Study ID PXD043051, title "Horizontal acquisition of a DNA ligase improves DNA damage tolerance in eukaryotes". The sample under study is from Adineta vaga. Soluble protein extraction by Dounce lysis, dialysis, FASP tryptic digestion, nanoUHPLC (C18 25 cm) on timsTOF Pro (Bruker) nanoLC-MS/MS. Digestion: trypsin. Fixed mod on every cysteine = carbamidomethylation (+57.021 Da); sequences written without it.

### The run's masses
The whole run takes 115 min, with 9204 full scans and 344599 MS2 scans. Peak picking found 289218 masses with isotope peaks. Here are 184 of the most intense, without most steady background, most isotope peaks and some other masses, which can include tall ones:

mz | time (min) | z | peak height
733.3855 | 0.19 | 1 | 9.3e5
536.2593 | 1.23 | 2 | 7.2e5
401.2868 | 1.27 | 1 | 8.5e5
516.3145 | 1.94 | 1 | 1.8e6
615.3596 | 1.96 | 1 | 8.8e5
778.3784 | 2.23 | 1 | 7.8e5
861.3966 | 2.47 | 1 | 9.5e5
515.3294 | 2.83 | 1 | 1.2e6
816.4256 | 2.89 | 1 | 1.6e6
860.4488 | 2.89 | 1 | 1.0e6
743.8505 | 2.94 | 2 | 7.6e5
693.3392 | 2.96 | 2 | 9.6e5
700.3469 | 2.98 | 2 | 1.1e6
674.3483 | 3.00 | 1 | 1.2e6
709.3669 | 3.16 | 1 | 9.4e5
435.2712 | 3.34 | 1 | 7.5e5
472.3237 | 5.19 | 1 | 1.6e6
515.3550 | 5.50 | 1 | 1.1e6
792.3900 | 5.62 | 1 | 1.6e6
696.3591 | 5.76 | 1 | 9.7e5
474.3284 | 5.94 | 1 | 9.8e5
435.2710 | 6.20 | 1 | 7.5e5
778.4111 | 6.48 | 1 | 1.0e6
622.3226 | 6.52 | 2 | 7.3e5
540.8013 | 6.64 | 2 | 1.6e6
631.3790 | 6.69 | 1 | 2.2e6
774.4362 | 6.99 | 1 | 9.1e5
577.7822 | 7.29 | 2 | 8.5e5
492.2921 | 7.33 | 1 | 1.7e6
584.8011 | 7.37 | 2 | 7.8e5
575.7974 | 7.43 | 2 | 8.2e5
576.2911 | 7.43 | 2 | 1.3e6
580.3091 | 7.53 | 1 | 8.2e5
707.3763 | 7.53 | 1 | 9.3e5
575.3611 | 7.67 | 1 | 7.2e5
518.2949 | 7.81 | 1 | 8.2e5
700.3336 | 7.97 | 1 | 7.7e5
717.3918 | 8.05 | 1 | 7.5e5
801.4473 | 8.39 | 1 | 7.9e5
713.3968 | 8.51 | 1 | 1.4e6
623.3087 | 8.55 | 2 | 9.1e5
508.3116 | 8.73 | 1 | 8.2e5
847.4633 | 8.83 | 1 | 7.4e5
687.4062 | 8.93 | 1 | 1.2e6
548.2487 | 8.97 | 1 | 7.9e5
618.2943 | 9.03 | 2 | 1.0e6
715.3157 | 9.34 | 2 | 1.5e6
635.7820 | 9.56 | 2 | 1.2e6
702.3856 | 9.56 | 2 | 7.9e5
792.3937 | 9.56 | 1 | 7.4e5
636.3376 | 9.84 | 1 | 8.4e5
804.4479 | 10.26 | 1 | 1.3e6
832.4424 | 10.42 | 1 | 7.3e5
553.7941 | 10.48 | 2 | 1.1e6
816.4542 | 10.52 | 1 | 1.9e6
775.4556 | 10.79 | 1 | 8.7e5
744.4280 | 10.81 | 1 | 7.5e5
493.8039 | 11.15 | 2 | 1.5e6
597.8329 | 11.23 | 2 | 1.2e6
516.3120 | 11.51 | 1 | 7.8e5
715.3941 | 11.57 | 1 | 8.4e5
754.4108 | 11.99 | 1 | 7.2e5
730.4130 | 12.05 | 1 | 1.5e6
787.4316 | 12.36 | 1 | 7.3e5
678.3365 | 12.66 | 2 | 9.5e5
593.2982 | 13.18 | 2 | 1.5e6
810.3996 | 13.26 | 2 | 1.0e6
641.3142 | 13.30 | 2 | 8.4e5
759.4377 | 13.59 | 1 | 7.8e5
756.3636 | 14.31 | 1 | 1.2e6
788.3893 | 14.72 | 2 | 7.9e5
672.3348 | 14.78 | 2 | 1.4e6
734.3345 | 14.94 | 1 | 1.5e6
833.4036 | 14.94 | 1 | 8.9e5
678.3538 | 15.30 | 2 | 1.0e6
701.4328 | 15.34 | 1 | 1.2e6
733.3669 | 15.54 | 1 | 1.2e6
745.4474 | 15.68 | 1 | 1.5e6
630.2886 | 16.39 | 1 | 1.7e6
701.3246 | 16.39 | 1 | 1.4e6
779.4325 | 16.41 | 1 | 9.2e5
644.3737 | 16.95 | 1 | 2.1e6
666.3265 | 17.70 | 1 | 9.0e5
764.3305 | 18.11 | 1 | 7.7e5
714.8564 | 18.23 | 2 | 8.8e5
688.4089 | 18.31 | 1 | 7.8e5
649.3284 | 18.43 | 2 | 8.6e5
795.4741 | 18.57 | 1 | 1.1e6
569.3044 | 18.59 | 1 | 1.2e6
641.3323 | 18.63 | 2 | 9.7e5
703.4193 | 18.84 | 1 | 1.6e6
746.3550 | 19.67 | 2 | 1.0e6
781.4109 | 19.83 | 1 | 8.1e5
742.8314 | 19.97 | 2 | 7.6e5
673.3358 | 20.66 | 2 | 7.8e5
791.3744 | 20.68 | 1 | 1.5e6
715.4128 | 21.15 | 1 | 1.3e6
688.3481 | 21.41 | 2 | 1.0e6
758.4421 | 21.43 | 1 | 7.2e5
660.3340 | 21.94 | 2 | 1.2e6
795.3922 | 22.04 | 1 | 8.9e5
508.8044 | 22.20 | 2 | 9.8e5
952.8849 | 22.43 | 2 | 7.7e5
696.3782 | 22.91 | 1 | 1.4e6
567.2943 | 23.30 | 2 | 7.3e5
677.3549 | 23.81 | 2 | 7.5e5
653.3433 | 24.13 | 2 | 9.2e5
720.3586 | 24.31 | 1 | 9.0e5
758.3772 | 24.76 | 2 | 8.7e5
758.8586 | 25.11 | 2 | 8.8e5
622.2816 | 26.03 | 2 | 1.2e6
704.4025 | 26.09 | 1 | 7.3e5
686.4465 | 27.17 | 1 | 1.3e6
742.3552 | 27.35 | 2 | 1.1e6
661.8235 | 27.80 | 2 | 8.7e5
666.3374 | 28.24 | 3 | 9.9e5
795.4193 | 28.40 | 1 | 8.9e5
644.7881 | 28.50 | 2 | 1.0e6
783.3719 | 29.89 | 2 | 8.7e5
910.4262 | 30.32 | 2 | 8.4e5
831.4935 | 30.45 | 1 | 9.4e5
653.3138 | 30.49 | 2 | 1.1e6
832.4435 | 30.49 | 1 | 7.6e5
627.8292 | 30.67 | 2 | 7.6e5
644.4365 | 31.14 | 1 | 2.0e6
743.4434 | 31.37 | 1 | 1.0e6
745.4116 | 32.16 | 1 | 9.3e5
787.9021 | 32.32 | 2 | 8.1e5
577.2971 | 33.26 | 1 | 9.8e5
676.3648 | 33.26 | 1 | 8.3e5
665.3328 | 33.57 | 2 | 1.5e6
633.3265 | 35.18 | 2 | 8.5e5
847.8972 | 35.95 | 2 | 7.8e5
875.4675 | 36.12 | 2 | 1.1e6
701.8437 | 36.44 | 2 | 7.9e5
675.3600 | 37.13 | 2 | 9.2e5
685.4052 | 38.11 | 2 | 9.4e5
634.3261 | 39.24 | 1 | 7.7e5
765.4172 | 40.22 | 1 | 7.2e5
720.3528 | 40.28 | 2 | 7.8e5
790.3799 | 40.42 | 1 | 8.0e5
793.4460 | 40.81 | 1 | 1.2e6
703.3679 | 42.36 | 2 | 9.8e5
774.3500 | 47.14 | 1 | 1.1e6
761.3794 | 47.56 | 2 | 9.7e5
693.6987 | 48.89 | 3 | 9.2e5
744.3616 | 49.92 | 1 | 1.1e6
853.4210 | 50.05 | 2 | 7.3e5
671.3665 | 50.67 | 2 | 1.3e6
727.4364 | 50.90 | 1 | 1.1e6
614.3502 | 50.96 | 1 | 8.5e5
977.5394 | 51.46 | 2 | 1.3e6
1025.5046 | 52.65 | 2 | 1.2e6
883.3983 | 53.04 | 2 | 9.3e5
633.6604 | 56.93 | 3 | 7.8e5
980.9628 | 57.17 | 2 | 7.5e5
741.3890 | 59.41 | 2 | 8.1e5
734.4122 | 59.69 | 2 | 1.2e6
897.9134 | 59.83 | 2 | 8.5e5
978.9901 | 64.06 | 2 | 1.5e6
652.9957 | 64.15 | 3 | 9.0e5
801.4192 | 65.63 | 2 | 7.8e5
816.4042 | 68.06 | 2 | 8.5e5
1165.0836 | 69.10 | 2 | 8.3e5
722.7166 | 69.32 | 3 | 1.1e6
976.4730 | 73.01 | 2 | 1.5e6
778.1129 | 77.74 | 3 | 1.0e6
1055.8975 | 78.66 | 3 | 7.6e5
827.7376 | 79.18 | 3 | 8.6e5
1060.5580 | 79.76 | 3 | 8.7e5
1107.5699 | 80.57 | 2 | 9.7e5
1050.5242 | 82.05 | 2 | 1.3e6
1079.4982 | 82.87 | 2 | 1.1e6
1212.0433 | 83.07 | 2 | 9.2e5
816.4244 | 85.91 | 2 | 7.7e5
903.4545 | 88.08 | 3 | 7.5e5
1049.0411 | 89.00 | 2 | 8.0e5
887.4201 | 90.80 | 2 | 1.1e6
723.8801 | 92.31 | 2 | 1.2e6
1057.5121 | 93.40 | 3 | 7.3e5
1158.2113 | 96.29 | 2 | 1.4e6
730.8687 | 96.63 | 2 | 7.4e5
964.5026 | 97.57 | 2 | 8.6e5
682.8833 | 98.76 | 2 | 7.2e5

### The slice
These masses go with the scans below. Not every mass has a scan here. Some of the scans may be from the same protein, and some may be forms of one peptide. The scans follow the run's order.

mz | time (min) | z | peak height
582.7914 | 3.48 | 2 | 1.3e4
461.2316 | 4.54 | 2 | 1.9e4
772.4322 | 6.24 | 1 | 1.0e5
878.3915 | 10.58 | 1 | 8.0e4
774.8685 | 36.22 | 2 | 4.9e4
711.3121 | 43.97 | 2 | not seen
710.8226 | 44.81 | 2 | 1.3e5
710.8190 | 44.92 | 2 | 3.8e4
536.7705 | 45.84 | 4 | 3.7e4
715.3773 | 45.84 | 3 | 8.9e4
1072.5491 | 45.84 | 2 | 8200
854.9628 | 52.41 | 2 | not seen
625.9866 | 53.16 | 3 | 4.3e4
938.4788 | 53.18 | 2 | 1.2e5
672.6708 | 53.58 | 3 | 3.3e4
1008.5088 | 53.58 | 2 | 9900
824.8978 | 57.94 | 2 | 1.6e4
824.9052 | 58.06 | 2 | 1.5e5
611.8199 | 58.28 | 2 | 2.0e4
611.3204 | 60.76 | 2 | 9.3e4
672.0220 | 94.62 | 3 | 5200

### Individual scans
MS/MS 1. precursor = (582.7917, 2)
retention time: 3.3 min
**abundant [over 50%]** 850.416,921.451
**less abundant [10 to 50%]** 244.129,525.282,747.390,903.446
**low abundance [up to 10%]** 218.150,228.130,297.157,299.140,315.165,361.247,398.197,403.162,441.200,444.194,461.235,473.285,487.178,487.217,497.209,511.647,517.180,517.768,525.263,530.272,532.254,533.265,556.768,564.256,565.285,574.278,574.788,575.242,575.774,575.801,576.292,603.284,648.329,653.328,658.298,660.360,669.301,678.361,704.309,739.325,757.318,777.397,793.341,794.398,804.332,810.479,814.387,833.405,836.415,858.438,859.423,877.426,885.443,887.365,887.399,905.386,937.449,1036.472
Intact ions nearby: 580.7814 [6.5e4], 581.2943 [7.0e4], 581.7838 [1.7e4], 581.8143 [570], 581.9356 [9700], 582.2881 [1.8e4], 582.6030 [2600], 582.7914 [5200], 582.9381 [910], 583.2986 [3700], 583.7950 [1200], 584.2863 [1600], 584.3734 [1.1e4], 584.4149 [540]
Explained peaks: {"y9": 921.451, "y8": 850.416, "y10^2": 525.282, "b2": 244.129, "y9-H2O": 903.446, "y6": 678.361, "b9": 905.386, "parent-NH3^2": 574.278, "b8": 804.332, "b3": 315.165, "b5": 487.217, "b9-H2O": 887.365, "y9^2": 461.235, "y6-H2O": 660.360, "b9-H2O^2": 444.194, "y3": 361.247, "b3-H2O": 297.157}
Best candidate: DKAGDSTETLK (high)
From: Uncharacterized protein (EDS130_LOCUS35229, A0A815YZV0, Adineta ricciae)

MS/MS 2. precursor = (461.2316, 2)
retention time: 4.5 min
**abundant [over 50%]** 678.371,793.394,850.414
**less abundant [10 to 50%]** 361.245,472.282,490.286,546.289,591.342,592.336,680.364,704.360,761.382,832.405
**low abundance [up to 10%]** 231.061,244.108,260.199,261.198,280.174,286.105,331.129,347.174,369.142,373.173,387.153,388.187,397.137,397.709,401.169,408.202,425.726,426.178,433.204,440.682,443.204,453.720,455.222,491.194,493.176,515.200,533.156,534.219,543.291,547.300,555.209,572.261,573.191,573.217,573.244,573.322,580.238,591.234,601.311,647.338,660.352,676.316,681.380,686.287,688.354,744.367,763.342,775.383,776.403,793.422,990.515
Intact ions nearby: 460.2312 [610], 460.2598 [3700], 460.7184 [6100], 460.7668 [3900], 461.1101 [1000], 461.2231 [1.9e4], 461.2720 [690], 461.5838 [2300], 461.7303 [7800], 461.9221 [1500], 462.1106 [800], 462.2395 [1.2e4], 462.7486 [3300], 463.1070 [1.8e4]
Relative to scan 1, the neutral mass is about 243.12 Da lighter. The peaks in common include that scan's y3, y6 and y8.
Explained peaks: {"y8": 850.414, "y6": 678.371, "y7": 793.394, "y4": 490.286, "y5": 591.342, "y8-H2O": 832.405, "y3": 361.245, "y4-H2O": 472.282, "y6-H2O": 660.352, "y7-H2O": 775.383, "b4": 331.129, "y2": 260.199, "y5-H2O": 573.322}
Best candidate: AGDSTETLK (high)
From: Uncharacterized protein (EDS130_LOCUS35229, A0A815YZV0, Adineta ricciae)

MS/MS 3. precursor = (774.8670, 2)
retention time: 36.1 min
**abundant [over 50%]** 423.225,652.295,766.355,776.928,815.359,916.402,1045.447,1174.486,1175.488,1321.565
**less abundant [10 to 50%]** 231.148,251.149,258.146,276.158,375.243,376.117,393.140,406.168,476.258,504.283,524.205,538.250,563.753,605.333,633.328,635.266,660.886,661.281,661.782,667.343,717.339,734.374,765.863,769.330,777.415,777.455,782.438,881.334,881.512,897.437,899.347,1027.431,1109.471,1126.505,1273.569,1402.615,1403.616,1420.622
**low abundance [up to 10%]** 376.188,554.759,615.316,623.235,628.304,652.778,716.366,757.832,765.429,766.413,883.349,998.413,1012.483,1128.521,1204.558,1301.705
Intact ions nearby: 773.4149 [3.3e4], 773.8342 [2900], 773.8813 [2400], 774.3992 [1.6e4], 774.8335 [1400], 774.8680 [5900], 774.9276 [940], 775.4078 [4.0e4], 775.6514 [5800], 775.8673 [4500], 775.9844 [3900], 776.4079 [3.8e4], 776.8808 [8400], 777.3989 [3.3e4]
Explained peaks: {"y10": 1321.565, "y8": 1045.447, "parent-NH3^2": 766.355, "y7": 916.402, "y5": 652.295, "y3": 423.225, "y9 isotope": 1175.488, "y6": 815.359, "y9": 1174.486, "b9": 1126.505, "b5": 633.328, "b4": 504.283, "y11": 1420.622, "b6": 734.374, "y11-NH3": 1403.616, "b7": 897.437, "y4": 538.250, "parent-H2O^2": 765.863, "b11": 1402.615, "y8-H2O": 1027.431, "b3": 375.243, "y10^2 isotope": 661.782, "b10": 1273.569, "y5-NH3": 635.266, "int. YND": 393.140, "y10^2": 661.281, "y2-H2O": 258.146, "a5": 605.333, "y2": 276.158, "b9-NH3": 1109.471, "b9^2": 563.753, "b6-NH3": 717.339, "y10-NH3^2": 652.778, "b5-H2O": 615.316, "int. VFE": 376.188, "b6-H2O": 716.366, "b9-H2O^2": 554.759}
Best candidate: KVFEETYNDFEK (high)
From: Uncharacterized protein (EDS130_LOCUS35229, A0A815YZV0, Adineta ricciae)

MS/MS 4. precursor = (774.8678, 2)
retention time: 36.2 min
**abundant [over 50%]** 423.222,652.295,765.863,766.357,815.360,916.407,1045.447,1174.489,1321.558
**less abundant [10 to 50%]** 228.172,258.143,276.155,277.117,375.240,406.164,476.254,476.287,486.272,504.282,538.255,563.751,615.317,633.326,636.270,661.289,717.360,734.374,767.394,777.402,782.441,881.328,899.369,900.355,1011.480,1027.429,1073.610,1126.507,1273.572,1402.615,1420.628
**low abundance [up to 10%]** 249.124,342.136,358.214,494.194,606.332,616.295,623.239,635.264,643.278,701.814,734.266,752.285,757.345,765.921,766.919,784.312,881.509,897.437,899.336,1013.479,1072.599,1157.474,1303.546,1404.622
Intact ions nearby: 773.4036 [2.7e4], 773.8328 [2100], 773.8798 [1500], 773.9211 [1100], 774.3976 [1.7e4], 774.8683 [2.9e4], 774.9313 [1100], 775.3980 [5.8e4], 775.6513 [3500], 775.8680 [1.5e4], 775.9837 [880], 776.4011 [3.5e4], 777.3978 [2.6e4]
The same precursor as scan 3 and at about the same time. Recurring here: scan 3's y5, y6, y7, y8, y9, y10, y10^2 and y11.
Explained peaks: {"y10": 1321.558, "parent-NH3^2": 766.357, "y7": 916.407, "y8": 1045.447, "y9": 1174.489, "y6": 815.360, "parent-H2O^2": 765.863, "y3": 423.222, "y5": 652.295, "b9": 1126.507, "y11": 1420.628, "b4": 504.282, "b3": 375.240, "y4": 538.255, "b6": 734.374, "y2": 276.155, "b11": 1402.615, "b5-H2O": 615.317, "y10^2": 661.289, "b10": 1273.572, "b5": 633.326, "int. FEE": 406.164, "b8": 1011.480, "a4": 476.287, "y2-H2O": 258.143, "b9^2": 563.751, "int. FE": 277.117, "y8-H2O": 1027.429, "b4-H2O": 486.272, "b2": 228.172, "y7-NH3": 899.369, "y10-H2O": 1303.546, "b7": 897.437, "b11^2": 701.814, "int. FE-CO": 249.124, "y9-NH3": 1157.474, "y5-NH3": 635.264, "b5-NH3": 616.295, "b3-NH3": 358.214}
Best candidate: KVFEETYNDFEK (high)
From: Uncharacterized protein (EDS130_LOCUS35229, A0A815YZV0, Adineta ricciae)

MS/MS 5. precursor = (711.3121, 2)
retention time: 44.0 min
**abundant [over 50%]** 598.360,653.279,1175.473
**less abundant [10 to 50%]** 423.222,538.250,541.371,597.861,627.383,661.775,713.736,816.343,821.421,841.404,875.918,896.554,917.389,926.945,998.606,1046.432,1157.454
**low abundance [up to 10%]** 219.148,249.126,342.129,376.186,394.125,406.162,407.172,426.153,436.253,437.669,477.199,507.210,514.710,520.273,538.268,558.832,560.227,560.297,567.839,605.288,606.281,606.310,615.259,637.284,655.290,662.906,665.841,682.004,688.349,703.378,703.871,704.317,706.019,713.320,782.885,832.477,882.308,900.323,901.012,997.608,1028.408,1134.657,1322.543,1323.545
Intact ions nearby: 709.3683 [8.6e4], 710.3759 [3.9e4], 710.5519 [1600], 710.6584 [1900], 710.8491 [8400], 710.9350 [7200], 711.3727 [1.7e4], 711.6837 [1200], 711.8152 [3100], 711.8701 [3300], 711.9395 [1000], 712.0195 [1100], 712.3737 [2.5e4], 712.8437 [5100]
Explained peaks: {"y9": 1175.473, "y5": 653.279, "y7": 917.389, "y6": 816.343, "y8": 1046.432, "y4": 538.250, "y3": 423.222, "y9-H2O": 1157.454, "y10^2": 661.775, "int. YN(deam)D": 394.125, "int. FEE": 406.162, "int. FEET": 507.210, "a2": 219.148, "b5": 606.281, "y10 isotope": 1323.545, "y10": 1322.543, "y8-H2O^2": 514.710, "b3": 376.186}
Best candidate: VFEETYN(deam)DFEK (high)
From: Uncharacterized protein (EDS130_LOCUS35229, A0A815YZV0, Adineta ricciae)

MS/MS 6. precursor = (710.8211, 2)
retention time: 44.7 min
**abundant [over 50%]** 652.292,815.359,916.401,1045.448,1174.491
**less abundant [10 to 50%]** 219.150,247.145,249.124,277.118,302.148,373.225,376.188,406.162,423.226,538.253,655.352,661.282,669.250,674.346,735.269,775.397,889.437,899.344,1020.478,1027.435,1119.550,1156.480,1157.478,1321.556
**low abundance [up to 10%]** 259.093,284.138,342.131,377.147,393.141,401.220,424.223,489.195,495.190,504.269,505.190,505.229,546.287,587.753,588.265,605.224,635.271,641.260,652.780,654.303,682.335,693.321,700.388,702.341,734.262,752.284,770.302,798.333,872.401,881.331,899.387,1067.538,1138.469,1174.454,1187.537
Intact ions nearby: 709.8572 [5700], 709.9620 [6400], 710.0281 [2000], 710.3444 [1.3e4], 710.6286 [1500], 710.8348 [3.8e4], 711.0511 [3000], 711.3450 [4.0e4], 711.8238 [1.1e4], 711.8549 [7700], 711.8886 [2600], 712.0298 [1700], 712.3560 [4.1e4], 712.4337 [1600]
Relative to scan 5, this peptide measures about 0.98 Da lighter. Recurring here: scan 5's b3, y3 and y4. Moved by the same mass: that scan's y5 to 652.292, y6 to 815.359, y7 to 916.401, y8 to 1045.448, y9 to 1174.491.
Explained peaks: {"y7": 916.401, "y9": 1174.491, "y5": 652.292, "y8": 1045.448, "y6": 815.359, "y4": 538.253, "y10": 1321.556, "y3": 423.226, "y9-NH3": 1157.478, "y9-H2O": 1156.480, "int. FE": 277.118, "a2": 219.150, "b3": 376.188, "y8-H2O": 1027.435, "y10^2": 661.282, "int. FE-CO": 249.124, "b2": 247.145, "int. FEE": 406.162, "y5-NH3": 635.271, "y10-NH3^2": 652.780, "int. NDF": 377.147, "b4": 505.229, "b5-H2O": 588.265, "int. YND": 393.141, "y7-NH3": 899.387, "y9^2": 587.753, "int. EE": 259.093, "y6-NH3": 798.333}
Best candidate: VFEETYNDFEK (high)
From: Uncharacterized protein (EDS130_LOCUS35229, A0A815YZV0, Adineta ricciae)

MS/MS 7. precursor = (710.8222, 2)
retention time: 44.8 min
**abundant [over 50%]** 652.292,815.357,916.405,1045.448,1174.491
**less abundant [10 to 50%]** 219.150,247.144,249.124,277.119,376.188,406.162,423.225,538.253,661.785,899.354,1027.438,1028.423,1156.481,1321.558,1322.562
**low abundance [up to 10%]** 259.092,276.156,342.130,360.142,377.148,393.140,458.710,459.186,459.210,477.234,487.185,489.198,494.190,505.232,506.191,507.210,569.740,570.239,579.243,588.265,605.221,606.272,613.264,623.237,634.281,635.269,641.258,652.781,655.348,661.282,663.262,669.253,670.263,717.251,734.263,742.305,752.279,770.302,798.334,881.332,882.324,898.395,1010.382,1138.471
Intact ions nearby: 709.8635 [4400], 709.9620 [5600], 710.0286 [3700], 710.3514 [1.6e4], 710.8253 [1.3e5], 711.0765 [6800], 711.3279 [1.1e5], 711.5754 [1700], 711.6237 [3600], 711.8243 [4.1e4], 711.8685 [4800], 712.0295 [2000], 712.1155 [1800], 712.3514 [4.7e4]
Same precursor as scan 6 and at about the same time. Recurring here: that scan's y4, y5, y6, y7, y8, y9, y10 and y10^2.
Explained peaks: {"y9": 1174.491, "y7": 916.405, "y8": 1045.448, "y6": 815.357, "y5": 652.292, "a2": 219.150, "y4": 538.253, "y8-H2O": 1027.438, "y9-H2O": 1156.481, "b2": 247.144, "int. FE": 277.119, "y8-NH3": 1028.423, "y10 isotope": 1322.562, "y3": 423.225, "y10": 1321.558, "int. FE-CO": 249.124, "b3": 376.188, "int. FEE": 406.162, "y10^2 isotope": 661.785, "y10^2": 661.282, "b4": 505.232, "int. TYND": 494.190, "int. EET-H2O": 342.130, "int. FEET": 507.210, "y5-NH3": 635.269, "y7-H2O": 898.395, "b5-H2O": 588.265, "y9-NH3^2": 579.243, "int. NDFE": 506.191, "int. NDF": 377.148, "int. YND": 393.140, "int. EE": 259.092, "a4": 477.234, "y6-NH3": 798.334, "int. EET": 360.142, "b5": 606.272, "y2": 276.156, "y7^2 isotope": 459.210, "y7^2": 458.710, "y5-H2O": 634.281}
Best candidate: VFEETYNDFEK (high)
From: Uncharacterized protein (EDS130_LOCUS35229, A0A815YZV0, Adineta ricciae)

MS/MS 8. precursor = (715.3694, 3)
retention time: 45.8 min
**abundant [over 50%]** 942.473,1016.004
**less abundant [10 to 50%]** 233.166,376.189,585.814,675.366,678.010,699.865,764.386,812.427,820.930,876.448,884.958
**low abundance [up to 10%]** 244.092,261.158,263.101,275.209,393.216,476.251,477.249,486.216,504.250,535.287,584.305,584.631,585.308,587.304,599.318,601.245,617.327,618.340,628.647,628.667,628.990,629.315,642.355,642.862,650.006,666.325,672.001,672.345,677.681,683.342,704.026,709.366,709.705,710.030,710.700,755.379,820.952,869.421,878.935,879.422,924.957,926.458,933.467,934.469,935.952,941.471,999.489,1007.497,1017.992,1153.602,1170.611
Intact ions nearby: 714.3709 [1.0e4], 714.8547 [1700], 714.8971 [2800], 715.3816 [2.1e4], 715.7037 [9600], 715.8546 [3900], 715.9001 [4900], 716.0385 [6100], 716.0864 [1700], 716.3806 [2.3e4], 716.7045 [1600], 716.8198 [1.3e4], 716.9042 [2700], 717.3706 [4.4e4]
Explained peaks: {"y16^2": 942.473, "y17^2": 1016.004, "y14^2": 820.930, "y15^2": 884.958, "y15-NH3^2": 876.448, "y7": 812.427, "a2": 233.166, "y6": 675.366, "y10^2": 585.814, "b3": 376.189, "b2": 261.158, "y9^2": 535.287, "parent-NH3^3": 709.705, "y5": 618.340, "b4": 504.250, "y8": 941.471, "y17-NH3^2": 1007.497, "y11^2 isotope": 642.862, "b17^2": 999.489, "b5-H2O": 585.308, "int. FD": 263.101, "y10": 1170.611, "y11^2": 642.355, "int. DQ": 244.092, "y16-H2O^2": 933.467, "y2": 275.209, "parent-H2O^3": 709.366, "b13-NH3^2": 755.379, "a4": 476.251, "y16^3": 628.647, "b16-H2O^2": 926.458, "y10-NH3": 1153.602}
Best candidate: IFDQVEEITKEHGDEVKK (high)
From: Uncharacterized protein (EDS130_LOCUS35229, A0A815YZV0, Adineta ricciae)

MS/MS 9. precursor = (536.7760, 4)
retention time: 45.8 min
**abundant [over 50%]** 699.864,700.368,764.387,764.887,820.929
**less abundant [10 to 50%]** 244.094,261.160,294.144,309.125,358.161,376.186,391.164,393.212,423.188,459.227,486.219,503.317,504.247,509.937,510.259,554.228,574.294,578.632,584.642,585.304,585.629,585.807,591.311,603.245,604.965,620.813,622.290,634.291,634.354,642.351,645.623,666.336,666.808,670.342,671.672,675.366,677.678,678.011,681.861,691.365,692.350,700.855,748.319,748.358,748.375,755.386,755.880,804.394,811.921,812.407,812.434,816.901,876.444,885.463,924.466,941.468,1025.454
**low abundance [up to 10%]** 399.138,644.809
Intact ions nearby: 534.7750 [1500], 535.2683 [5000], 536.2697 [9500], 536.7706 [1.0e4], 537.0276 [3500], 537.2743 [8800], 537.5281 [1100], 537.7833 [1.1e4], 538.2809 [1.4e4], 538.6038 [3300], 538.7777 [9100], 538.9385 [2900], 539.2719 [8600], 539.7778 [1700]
The same neutral mass as scan 8, at another charge and at about the same time. Recurring here: scan 8's b3, b4, y6, y7, y8, y10^2, y11^2 and y14^2.
Explained peaks: {"y14^2": 820.929, "y6": 675.366, "y10^2": 585.807, "b5-H2O": 585.304, "y15-NH3^2": 876.444, "int. FDQ": 391.164, "b4": 504.247, "y17^3 isotope": 678.011, "int. QVEE": 486.219, "y8": 941.468, "y7": 812.434, "y4": 503.317, "b3": 376.186, "y17^3": 677.678, "y11^2": 642.351, "b2": 261.160, "y14-H2O^2": 811.921, "y14-NH3^2": 812.407, "int. VEE": 358.161}
Best candidate: IFDQVEEITKEHGDEVKK (high)
From: Uncharacterized protein (EDS130_LOCUS35229, A0A815YZV0, Adineta ricciae)

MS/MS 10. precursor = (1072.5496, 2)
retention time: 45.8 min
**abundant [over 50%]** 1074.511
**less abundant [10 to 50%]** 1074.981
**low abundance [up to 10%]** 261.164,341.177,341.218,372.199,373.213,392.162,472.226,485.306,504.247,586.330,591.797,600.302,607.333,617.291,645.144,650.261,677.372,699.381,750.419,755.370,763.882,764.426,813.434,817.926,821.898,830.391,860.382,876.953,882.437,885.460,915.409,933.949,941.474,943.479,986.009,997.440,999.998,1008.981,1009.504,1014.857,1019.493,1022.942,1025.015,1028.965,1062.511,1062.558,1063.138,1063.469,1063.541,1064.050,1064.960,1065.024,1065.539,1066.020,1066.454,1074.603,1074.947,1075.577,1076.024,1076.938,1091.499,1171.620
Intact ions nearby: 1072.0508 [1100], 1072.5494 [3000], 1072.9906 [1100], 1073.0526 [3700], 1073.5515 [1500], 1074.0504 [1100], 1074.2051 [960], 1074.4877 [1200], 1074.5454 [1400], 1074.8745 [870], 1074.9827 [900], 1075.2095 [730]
The same neutral mass as scan 8, at another charge and at about the same time. Shared peaks include scan 8's b2, b4 and y8.
Explained peaks: {"parent-NH3^2": 1064.050, "parent-H2O^2": 1063.541, "y16-NH3^2": 933.949, "b2": 261.164, "b4": 504.247, "b13-NH3^2": 755.370, "b13^2": 763.882, "y8": 941.474, "y4-H2O": 485.306}
Best candidate: IFDQVEEITKEHGDEVKK (low)
From: Uncharacterized protein (EDS130_LOCUS35229, A0A815YZV0, Adineta ricciae), if the peptide is right

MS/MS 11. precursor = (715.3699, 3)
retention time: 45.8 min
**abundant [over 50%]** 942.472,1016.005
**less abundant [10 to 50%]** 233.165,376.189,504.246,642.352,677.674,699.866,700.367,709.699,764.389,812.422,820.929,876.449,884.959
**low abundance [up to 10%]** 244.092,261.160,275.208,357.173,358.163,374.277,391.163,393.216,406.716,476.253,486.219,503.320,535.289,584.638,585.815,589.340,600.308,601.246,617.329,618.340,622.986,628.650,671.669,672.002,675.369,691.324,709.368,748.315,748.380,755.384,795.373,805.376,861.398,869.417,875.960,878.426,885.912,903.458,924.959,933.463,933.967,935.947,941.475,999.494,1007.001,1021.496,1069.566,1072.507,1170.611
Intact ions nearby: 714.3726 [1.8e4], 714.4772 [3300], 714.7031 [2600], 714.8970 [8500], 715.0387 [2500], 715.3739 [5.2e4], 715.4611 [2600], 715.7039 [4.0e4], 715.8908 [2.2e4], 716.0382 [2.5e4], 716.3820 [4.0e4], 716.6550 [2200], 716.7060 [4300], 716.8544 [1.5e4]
The same precursor as scan 8 and at about the same time. The peaks in common include that scan's y10, y10^2, y11^2, y14^2, y15^2, y16^2, y16^3 and y17^2.
Explained peaks: {"y16^2": 942.472, "y17^2": 1016.005, "y14^2": 820.929, "y15^2": 884.959, "y17^3": 677.674, "a2": 233.165, "parent-NH3^3": 709.699, "y7": 812.422, "b4": 504.246, "y15-NH3^2": 876.449, "b3": 376.189, "y11^2": 642.352, "y6": 675.369, "y8": 941.475, "b2": 261.160, "parent-H2O^3": 709.368, "y16-H2O^2 isotope": 933.967, "y10^2": 585.815, "y10": 1170.611, "y16^3": 628.650, "int. FDQ": 391.163, "a4": 476.253, "y4": 503.320, "y16-H2O^2": 933.463, "y17-H2O^2": 1007.001, "y2": 275.208, "y9^2": 535.289, "int. DQ": 244.092, "y5": 618.340, "b17^2": 999.494, "int. QVEE": 486.219, "y9": 1069.566, "y15-H2O^2": 875.960, "b7": 861.398, "int. VEE": 358.163, "b15^2": 885.912, "y7^2": 406.716, "y3": 374.277}
Best candidate: IFDQVEEITKEHGDEVKK (high)
From: Uncharacterized protein (EDS130_LOCUS35229, A0A815YZV0, Adineta ricciae)

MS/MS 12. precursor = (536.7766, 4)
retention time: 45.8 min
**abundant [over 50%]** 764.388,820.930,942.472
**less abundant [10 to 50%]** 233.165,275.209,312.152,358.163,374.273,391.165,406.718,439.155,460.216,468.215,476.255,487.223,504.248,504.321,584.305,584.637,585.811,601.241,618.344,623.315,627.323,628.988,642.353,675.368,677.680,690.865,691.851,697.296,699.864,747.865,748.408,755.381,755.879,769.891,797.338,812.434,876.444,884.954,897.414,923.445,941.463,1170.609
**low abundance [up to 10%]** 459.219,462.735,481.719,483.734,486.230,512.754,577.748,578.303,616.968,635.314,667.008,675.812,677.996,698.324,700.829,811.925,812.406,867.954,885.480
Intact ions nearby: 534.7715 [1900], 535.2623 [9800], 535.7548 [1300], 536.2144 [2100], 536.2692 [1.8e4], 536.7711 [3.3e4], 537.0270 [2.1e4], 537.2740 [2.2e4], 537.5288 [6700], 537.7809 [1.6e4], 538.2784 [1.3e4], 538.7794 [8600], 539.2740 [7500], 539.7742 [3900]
Same precursor as scan 9 and at about the same time. Shared peaks include scan 9's b4, y6, y7, y8, y10^2, y11^2, y14^2 and y17^3.
Explained peaks: {"y14^2": 820.930, "y16^2": 942.472, "y6": 675.368, "b4": 504.248, "y8": 941.463, "int. FDQ": 391.165, "y2": 275.209, "y10^2": 585.811, "y7": 812.434, "y11^2": 642.353, "y17^3": 677.680, "y15^2": 884.954, "b4-NH3": 487.223, "y10": 1170.609, "a2": 233.165, "y15-NH3^2": 876.444, "y3": 374.273, "y7^2": 406.718, "y5": 618.344, "int. EHGD": 439.155, "a4": 476.255, "int. VEE": 358.163, "y8-H2O": 923.445, "y14-NH3^2": 812.406, "y14-H2O^2": 811.925, "b4-H2O": 486.230}
Best candidate: IFDQVEEITKEHGDEVKK (high)
From: Uncharacterized protein (EDS130_LOCUS35229, A0A815YZV0, Adineta ricciae)

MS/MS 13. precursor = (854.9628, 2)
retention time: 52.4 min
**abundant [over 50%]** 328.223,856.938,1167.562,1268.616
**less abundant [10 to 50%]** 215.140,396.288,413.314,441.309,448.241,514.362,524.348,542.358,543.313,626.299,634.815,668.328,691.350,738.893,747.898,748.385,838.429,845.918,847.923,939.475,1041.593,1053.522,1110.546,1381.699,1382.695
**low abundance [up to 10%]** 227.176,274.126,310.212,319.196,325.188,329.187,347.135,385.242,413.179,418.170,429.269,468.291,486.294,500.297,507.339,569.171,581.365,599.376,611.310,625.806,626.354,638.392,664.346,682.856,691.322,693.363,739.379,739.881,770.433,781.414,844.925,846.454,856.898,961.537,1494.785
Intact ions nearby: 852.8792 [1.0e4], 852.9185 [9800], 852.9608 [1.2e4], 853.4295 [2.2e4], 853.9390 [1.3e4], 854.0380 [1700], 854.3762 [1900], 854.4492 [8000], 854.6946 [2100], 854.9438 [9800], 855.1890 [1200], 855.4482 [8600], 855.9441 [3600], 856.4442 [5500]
Explained peaks: {"y13": 1268.616, "b3": 328.223, "y12": 1167.562, "y6": 668.328, "y8": 838.429, "y9": 939.475, "b4": 441.309, "y15^2": 747.898, "y13^2": 634.815, "y11": 1110.546, "b5": 542.358, "b5-H2O": 524.348, "y4": 448.241, "y10": 1053.522, "b2": 215.140, "a4": 413.314, "y14^2": 691.350, "a5": 514.362, "y13-NH3^2": 626.299, "y15-H2O^2": 738.893, "b11": 1041.593, "y14 isotope": 1382.695, "y14": 1381.699, "b6-H2O": 581.365, "y15": 1494.785, "b3-H2O": 310.212, "b7-H2O": 638.392, "y13-H2O^2": 625.806, "y7": 781.414, "y15-NH3^2 isotope": 739.881, "y5": 611.310, "int. LITG": 385.242, "y15-NH3^2": 739.379, "y3": 319.196, "int. IL": 227.176, "b6": 599.376, "b8": 770.433, "parent-NH3^2": 846.454}
Best candidate: TILITGGNTGIGYETAK (high)
From: AIG1-type G domain-containing protein (EDS130_LOCUS31611, A0A815ETY6, Adineta ricciae)

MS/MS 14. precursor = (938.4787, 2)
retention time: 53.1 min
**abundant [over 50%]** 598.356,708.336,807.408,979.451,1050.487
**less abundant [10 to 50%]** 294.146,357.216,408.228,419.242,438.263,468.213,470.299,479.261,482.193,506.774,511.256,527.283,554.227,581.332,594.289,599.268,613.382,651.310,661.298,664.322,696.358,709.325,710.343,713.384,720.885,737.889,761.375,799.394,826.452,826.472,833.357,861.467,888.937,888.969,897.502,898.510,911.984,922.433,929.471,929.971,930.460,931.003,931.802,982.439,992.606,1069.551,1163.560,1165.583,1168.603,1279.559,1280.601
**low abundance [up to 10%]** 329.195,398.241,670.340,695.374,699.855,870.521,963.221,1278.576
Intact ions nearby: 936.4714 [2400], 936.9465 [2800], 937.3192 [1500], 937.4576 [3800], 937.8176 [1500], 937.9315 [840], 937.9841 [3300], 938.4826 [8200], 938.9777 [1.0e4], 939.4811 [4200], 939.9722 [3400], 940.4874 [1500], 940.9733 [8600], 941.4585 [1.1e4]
Explained peaks: {"y11": 1050.487, "y10": 979.451, "b5": 598.356, "y8": 807.408, "y7": 708.336, "b10": 1069.551, "parent-NH3^2": 929.971, "y4": 479.261, "b6": 713.384, "b4": 470.299, "y6": 651.310, "b8": 897.502, "y3": 408.228, "y17^2": 888.937, "b3": 357.216, "y9": 922.433, "b7": 826.472, "parent-H2O^2": 929.471, "b5-NH3": 581.332, "y12": 1163.560, "y5": 594.289, "b6-NH3": 696.358, "b16-H2O^2": 799.394, "b11": 1168.603, "b6-H2O": 695.374, "y13": 1278.576}
Best candidate: VKQ(deam)IQDLAGDVGGDAFNK (fairly high)
From: Uncharacterized protein (EDS130_LOCUS35229, A0A815YZV0, Adineta ricciae)

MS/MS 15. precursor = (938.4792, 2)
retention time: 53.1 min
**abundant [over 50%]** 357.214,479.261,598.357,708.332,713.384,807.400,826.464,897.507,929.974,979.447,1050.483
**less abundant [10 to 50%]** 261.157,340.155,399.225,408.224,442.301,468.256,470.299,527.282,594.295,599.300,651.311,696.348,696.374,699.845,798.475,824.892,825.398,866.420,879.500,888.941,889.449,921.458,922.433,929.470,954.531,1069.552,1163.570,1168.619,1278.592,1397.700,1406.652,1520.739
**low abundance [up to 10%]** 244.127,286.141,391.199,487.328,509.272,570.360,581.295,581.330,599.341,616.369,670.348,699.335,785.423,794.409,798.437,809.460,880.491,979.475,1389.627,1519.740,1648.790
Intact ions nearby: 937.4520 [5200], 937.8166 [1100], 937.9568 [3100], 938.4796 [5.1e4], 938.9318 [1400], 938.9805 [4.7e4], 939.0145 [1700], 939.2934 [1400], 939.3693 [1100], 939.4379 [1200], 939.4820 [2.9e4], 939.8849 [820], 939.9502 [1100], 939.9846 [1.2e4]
The same precursor as scan 14 and at about the same time. The peaks in common include that scan's y7, y8, y9, y10, y11, y12, y13 and y17^2.
Explained peaks: {"y10": 979.447, "b6": 713.384, "y7": 708.332, "b7": 826.464, "b8": 897.507, "y11": 1050.483, "y4": 479.261, "y8": 807.400, "b3": 357.214, "b5": 598.357, "parent-NH3^2": 929.974, "b4": 470.299, "b10": 1069.552, "y17^2 isotope": 889.449, "b11": 1168.619, "y9": 922.433, "parent-H2O^2": 929.470, "y12": 1163.570, "y6": 651.311, "y13": 1278.592, "y2": 261.157, "y3": 408.224, "y17^2": 888.941, "y14": 1406.652, "a4": 442.301, "y16^2 isotope": 825.398, "b6-NH3": 696.348, "a7": 798.475, "y16^2": 824.892, "y5": 594.295, "y15 isotope": 1520.739, "b9": 954.531, "b14": 1397.700, "b8-H2O": 879.500, "b5-NH3": 581.330, "b8-NH3": 880.491, "y16": 1648.790, "a5": 570.360, "y3-NH3": 391.199, "y2-NH3": 244.127, "y15": 1519.740, "y14-NH3": 1389.627}
Best candidate: VKQ(deam)IQDLAGDVGGDAFNK (high)
From: Uncharacterized protein (EDS130_LOCUS35229, A0A815YZV0, Adineta ricciae)

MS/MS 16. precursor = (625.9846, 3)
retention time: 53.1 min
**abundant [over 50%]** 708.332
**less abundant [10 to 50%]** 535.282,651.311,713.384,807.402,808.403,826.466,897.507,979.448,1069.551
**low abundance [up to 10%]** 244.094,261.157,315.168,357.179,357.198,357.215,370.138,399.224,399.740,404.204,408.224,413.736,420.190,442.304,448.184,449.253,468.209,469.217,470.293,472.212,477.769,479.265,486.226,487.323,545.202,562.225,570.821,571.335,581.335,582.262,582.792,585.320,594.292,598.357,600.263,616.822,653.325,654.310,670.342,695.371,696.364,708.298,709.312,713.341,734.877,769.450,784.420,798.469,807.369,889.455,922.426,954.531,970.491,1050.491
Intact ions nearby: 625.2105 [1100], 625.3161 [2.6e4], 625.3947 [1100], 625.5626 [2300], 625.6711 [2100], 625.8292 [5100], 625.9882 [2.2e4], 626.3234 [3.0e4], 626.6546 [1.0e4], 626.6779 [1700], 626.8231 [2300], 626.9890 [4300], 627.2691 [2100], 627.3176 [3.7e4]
The same neutral mass as scan 14, in a different charge state and at about the same time. Shared peaks include that scan's y4, y5, y6, y7, y8, y9, y10 and y11.
Explained peaks: {"y7": 708.332, "b6": 713.384, "b10": 1069.551, "y6": 651.311, "y10": 979.448, "b7": 826.466, "b10^2": 535.282, "b16^2": 808.403, "b8": 897.507, "y8": 807.402, "b5": 598.357, "y9": 922.426, "y11": 1050.491, "y5": 594.292, "b6-NH3": 696.364, "y4": 479.265, "b3": 357.215, "y3": 408.224, "y2": 261.157, "b5-NH3": 581.335, "int. DAFN": 448.184, "b6^2": 357.198, "b7^2": 413.736, "int. QD": 244.094, "b6-H2O": 695.371, "y8^2": 404.204, "b9": 954.531, "a7": 798.469, "b9^2": 477.769, "b8^2": 449.253, "b4": 470.293, "int. IQD": 357.179, "a4": 442.304, "b15^2": 734.877}
Best candidate: VKQ(deam)IQDLAGDVGGDAFNK (fairly high)
From: Uncharacterized protein (EDS130_LOCUS35229, A0A815YZV0, Adineta ricciae)

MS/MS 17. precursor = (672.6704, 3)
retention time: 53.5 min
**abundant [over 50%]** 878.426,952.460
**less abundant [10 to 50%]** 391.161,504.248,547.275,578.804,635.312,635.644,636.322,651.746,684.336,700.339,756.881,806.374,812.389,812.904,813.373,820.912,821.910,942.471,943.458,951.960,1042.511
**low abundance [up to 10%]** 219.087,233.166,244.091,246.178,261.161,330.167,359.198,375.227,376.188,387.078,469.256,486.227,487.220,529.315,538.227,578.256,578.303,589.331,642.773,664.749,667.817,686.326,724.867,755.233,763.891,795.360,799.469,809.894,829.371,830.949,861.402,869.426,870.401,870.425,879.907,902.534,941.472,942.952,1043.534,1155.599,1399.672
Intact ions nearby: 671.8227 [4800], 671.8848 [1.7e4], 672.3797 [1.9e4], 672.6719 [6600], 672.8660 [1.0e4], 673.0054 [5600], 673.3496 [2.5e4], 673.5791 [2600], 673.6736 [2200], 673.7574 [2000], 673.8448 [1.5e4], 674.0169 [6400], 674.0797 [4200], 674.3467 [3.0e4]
Against scan 9, the neutral mass is about 128.09 Da lighter. The peaks in common include that scan's b2, b3 and b4. Shifted by that mass, divided by the ion's charge: that scan's y4 to 375.227 (y3 here), y6 to 547.275 (y5 here), y7 to 684.336 (y6 here), y8 to 813.373 (y7 here), y11^2 to 578.303 (y10^2 here).
Explained peaks: {"y15^2": 878.426, "y16^2 isotope": 952.460, "y16^2": 951.960, "y13^2": 756.881, "b4": 504.248, "y6": 684.336, "y14^2": 820.912, "y9": 1042.511, "y16-NH3^2": 943.458, "int. FDQ": 391.161, "y7": 813.373, "b14-H2O^2": 812.389, "y5": 547.275, "y10": 1155.599, "y8": 941.472, "b3": 376.188, "y16-H2O^2": 942.952, "b7": 861.402, "a2": 233.166, "y2": 246.178, "b2": 261.161, "y10^2": 578.303, "y7-H2O": 795.360, "y3": 375.227, "y15-H2O^2": 869.426, "b4-NH3": 487.220, "b13^2": 763.891}
Best candidate: IFDQVEEITKEHGDEVK (high)
From: Uncharacterized protein (EDS130_LOCUS35229, A0A815YZV0, Adineta ricciae)

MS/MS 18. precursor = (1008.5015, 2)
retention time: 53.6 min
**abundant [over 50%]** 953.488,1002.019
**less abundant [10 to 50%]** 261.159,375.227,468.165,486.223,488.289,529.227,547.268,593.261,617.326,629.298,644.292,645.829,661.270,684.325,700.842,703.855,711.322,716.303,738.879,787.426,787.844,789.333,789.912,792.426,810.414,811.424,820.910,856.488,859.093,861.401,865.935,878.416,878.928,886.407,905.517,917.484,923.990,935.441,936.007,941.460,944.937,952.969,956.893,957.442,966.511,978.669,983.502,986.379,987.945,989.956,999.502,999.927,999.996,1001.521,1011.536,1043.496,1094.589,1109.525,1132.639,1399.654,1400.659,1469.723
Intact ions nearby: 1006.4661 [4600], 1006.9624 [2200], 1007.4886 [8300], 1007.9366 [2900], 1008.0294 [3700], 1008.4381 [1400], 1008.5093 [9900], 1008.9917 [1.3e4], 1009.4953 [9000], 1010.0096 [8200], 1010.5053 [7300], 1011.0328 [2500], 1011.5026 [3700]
Same neutral mass as scan 17, at another charge and at about the same time. Shared peaks include scan 17's b2, b7, y3, y5, y6, y8, y14^2 and y15^2.
Explained peaks: {"y15^2": 878.416, "b7": 861.401, "y5": 547.268, "y14^2": 820.910, "parent-NH3^2": 999.996, "parent-H2O^2": 999.502, "b16^2": 935.441, "y6": 684.325, "b12": 1469.723, "y8": 941.460, "y3": 375.227, "b8-NH3": 957.442, "b2": 261.159}
Best candidate: IFDQVEEITKEHGDEVK (high)
From: Uncharacterized protein (EDS130_LOCUS35229, A0A815YZV0, Adineta ricciae)

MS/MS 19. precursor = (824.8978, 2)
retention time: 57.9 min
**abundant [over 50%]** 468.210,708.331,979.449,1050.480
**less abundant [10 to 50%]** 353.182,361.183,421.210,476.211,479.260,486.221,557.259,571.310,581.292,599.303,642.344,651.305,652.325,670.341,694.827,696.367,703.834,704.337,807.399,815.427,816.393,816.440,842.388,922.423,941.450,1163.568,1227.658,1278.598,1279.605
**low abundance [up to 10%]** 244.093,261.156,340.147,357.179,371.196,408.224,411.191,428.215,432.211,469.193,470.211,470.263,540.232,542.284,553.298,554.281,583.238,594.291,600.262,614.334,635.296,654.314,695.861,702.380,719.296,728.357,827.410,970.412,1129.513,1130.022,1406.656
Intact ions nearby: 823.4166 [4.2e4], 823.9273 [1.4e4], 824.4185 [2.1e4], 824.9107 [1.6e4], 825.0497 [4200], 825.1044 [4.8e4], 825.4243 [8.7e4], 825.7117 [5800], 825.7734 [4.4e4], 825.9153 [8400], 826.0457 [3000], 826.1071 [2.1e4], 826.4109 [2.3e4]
Against scan 16, this peptide measures about 227.15 Da lighter. Recurring here: that scan's y4, y5, y6, y7, y8, y9, y10 and y11. Moved by the same mass: that scan's b6 to 486.221 (b4 here), b7 to 599.303 (b5 here), b8 to 670.341 (b6 here), b10 to 842.388 (b8 here).
Explained peaks: {"y10": 979.449, "y11": 1050.480, "y7": 708.331, "b4-H2O": 468.210, "b4": 486.221, "y8": 807.399, "b5": 599.303, "b5-H2O": 581.292, "y14^2 isotope": 704.337, "b6": 670.341, "b6-H2O": 652.325, "y14^2": 703.834, "a5": 571.310, "y9": 922.423, "y6": 651.305, "y13 isotope": 1279.605, "y13": 1278.598, "y4": 479.260, "b3-H2O": 353.182, "y14-H2O^2": 694.827, "y12": 1163.568, "b8": 842.388, "a6": 642.344, "b9": 941.450, "int. QDLA": 428.215, "b3": 371.196, "int. QD": 244.093, "int. IQD": 357.179, "y3": 408.224, "b4-NH3": 469.193, "y14": 1406.656, "y5": 594.291, "y2": 261.156, "int. IQDL": 470.263}
Best candidate: Q(deam)IQDLAGDVGGDAFNK (high)
From: Uncharacterized protein (EDS130_LOCUS35229, A0A815YZV0, Adineta ricciae)

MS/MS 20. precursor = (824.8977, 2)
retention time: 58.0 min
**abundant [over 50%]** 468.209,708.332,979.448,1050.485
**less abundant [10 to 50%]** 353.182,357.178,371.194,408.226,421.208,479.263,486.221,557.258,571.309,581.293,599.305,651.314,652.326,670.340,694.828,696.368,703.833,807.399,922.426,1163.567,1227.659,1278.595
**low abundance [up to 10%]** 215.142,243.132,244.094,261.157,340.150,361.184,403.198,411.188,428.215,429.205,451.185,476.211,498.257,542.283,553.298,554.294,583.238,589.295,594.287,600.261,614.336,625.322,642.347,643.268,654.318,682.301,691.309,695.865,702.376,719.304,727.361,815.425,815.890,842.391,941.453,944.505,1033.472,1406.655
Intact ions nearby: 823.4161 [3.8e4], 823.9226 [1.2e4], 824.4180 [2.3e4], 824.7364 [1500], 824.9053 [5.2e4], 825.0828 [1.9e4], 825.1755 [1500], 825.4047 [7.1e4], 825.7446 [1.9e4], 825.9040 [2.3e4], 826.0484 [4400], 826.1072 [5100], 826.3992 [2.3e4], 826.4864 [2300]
Same precursor as scan 19 and at about the same time. Recurring here: scan 19's y8, y9, y10, y11, y12, y13, y14 and y14^2.
Explained peaks: {"y10": 979.448, "y11": 1050.485, "y7": 708.332, "b4-H2O": 468.209, "b4": 486.221, "y8": 807.399, "b5": 599.305, "b5-H2O": 581.293, "y14^2": 703.833, "b6": 670.340, "y9": 922.426, "b6-H2O": 652.326, "b3-H2O": 353.182, "y12": 1163.567, "int. IQD": 357.178, "y6": 651.314, "y13": 1278.595, "a5": 571.309, "y14-H2O^2": 694.828, "b3": 371.194, "y4": 479.263, "y3": 408.226, "b7": 727.361, "int. QD": 244.094, "parent-H2O^2": 815.890, "b8": 842.391, "b9": 941.453, "int. QDLA": 428.215, "a6": 642.347, "y5": 594.287, "y14": 1406.655, "y2": 261.157, "y7-NH3": 691.309, "a2": 215.142, "b2": 243.132, "y11-NH3": 1033.472}
Best candidate: Q(deam)IQDLAGDVGGDAFNK (high)
From: Uncharacterized protein (EDS130_LOCUS35229, A0A815YZV0, Adineta ricciae)

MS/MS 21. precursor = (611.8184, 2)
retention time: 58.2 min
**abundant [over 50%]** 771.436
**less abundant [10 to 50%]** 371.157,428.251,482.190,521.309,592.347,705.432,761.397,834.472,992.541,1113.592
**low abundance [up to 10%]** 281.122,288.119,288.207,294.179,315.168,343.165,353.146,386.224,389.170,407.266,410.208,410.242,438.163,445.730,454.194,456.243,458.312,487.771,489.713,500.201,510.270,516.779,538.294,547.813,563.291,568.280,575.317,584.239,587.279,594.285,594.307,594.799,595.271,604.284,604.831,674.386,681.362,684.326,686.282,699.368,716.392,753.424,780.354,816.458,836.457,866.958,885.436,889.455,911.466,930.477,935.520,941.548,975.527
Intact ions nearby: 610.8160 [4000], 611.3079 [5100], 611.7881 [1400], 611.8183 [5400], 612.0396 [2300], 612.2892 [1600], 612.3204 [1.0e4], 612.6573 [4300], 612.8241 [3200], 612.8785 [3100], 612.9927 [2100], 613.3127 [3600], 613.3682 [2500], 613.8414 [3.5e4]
Explained peaks: {"y6": 705.432, "y5": 592.347, "y7": 834.472, "y9": 992.541, "b4-H2O": 371.157, "y4": 521.309, "y2": 294.179, "y7-H2O": 816.458, "y9-H2O^2": 487.771, "b5-H2O": 500.201, "y8": 935.520, "y3": 407.266, "y10-H2O^2": 538.294, "b7-H2O": 684.326, "y9-NH3": 975.527, "y5-NH3": 575.317, "b4": 389.170, "b3": 288.119}
Best candidate: ETGTELANIFK (high)
From: Uncharacterized protein (EDS130_LOCUS35229, A0A815YZV0, Adineta ricciae)

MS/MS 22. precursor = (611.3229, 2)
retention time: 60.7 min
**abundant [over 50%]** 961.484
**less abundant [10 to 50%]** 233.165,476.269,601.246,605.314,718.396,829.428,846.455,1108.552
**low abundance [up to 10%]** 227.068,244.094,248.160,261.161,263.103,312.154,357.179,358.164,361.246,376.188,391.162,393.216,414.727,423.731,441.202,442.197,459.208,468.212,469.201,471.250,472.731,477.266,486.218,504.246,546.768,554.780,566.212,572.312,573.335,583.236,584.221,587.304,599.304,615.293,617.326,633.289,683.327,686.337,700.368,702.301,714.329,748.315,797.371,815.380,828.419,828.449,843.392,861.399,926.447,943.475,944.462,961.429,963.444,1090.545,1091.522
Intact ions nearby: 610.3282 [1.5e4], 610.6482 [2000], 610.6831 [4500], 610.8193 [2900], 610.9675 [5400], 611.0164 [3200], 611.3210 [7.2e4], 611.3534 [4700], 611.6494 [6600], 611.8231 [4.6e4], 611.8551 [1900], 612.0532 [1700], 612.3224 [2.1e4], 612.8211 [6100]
Against scan 18, the neutral mass is about 794.36 Da lighter. Recurring here: that scan's b2 and b7. Moved by the same mass, divided by the ion's charge: scan 18's y14^2 to 423.731 (y7^2 here).
Explained peaks: {"y8": 961.484, "y6": 718.396, "y9": 1108.552, "y7": 846.455, "y7-NH3": 829.428, "a2": 233.165, "int. FDQ": 391.162, "b3": 376.188, "b4": 504.246, "y8-NH3": 944.462, "b2": 261.161, "y3": 361.246, "y8-H2O": 943.475, "y9^2": 554.780, "int. QVEE": 486.218, "int. QVE": 357.179, "y2": 248.160, "int. DQ": 244.094, "b7": 861.399, "int. FD": 263.103, "y7-H2O": 828.449, "y9-H2O": 1090.545, "y9-NH3": 1091.522, "y7-H2O^2": 414.727, "y8-NH3^2": 472.731, "y7^2": 423.731, "b7-H2O": 843.392}
Best candidate: IFDQVEEITK (high)
From: Uncharacterized protein (EDS130_LOCUS35229, A0A815YZV0, Adineta ricciae)

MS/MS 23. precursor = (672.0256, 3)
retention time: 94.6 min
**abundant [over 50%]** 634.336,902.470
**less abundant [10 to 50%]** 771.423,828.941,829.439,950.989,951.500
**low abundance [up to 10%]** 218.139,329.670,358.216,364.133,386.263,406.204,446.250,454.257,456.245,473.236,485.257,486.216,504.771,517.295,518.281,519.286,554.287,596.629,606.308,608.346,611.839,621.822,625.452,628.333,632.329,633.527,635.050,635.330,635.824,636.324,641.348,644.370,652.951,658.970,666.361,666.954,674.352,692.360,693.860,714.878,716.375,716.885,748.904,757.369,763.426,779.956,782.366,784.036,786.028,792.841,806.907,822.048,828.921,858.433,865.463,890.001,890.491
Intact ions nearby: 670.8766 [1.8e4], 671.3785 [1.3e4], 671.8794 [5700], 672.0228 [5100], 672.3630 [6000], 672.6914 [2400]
Explained peaks: {"y15^3": 634.336, "y14^2": 902.470, "y13^2 isotope": 829.439, "y13^2": 828.941, "y15^2": 950.989, "y12^2": 771.423, "y9-H2O^2": 554.287, "y11^2": 714.878, "parent-NH3^3": 666.361, "int. YLLE": 519.286, "y10^2": 641.348, "b4": 473.236, "y7": 865.463, "b11^2": 692.360, "b12^2": 748.904, "y4": 518.281, "b8-NH3^2": 485.257, "y10-H2O^2": 632.329, "b3": 358.216}
Best candidate: LPFDLFRPYAYLLEEK (high)
From: SSD domain-containing protein (XAT740_LOCUS24266, A0A814XD03, Adineta ricciae)

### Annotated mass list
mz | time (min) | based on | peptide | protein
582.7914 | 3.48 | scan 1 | DKAGDSTETLK | Uncharacterized protein (A0A815YZV0)
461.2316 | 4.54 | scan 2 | AGDSTETLK | Uncharacterized protein (A0A815YZV0)
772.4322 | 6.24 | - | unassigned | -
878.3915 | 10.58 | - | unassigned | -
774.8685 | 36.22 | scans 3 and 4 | KVFEETYNDFEK | Uncharacterized protein (A0A815YZV0)
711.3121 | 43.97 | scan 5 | VFEETYN(deam)DFEK | Uncharacterized protein (A0A815YZV0)
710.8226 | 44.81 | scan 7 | VFEETYNDFEK | Uncharacterized protein (A0A815YZV0)
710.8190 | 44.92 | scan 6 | VFEETYNDFEK | Uncharacterized protein (A0A815YZV0)
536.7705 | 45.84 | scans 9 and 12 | IFDQVEEITKEHGDEVKK | Uncharacterized protein (A0A815YZV0)
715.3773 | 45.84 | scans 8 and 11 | IFDQVEEITKEHGDEVKK | Uncharacterized protein (A0A815YZV0)
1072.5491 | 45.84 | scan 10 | IFDQVEEITKEHGDEVKK (uncertain) | Uncharacterized protein (A0A815YZV0), if the peptide is right
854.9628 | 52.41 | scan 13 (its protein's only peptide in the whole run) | TILITGGNTGIGYETAK | AIG1-type G domain-containing protein (A0A815ETY6) (rests on one peptide)
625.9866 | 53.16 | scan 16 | VKQ(deam)IQDLAGDVGGDAFNK | Uncharacterized protein (A0A815YZV0)
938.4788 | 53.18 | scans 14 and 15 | VKQ(deam)IQDLAGDVGGDAFNK | Uncharacterized protein (A0A815YZV0)
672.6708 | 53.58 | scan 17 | IFDQVEEITKEHGDEVK | Uncharacterized protein (A0A815YZV0)
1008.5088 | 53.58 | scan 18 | IFDQVEEITKEHGDEVK | Uncharacterized protein (A0A815YZV0)
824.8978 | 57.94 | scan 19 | Q(deam)IQDLAGDVGGDAFNK | Uncharacterized protein (A0A815YZV0)
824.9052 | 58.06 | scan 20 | Q(deam)IQDLAGDVGGDAFNK | Uncharacterized protein (A0A815YZV0)
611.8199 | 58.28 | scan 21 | ETGTELANIFK | Uncharacterized protein (A0A815YZV0)
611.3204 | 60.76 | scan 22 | IFDQVEEITK | Uncharacterized protein (A0A815YZV0)
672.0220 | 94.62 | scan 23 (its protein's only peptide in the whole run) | LPFDLFRPYAYLLEEK | SSD domain-containing protein (A0A814XD03) (rests on one peptide)

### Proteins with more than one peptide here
- Scans 1, 2, 3, 4, 5, 6, 7, 8, 9, 11, 12, 14, 15, 16, 17, 18, 19, 20, 21 and 22: 10 peptides of Uncharacterized protein (EDS130_LOCUS35229, A0A815YZV0, Adineta ricciae). These scans cover residues 90-100, 120-148, 171-188 and 227-237 of its 274 residues. Scan 10 may belong here too.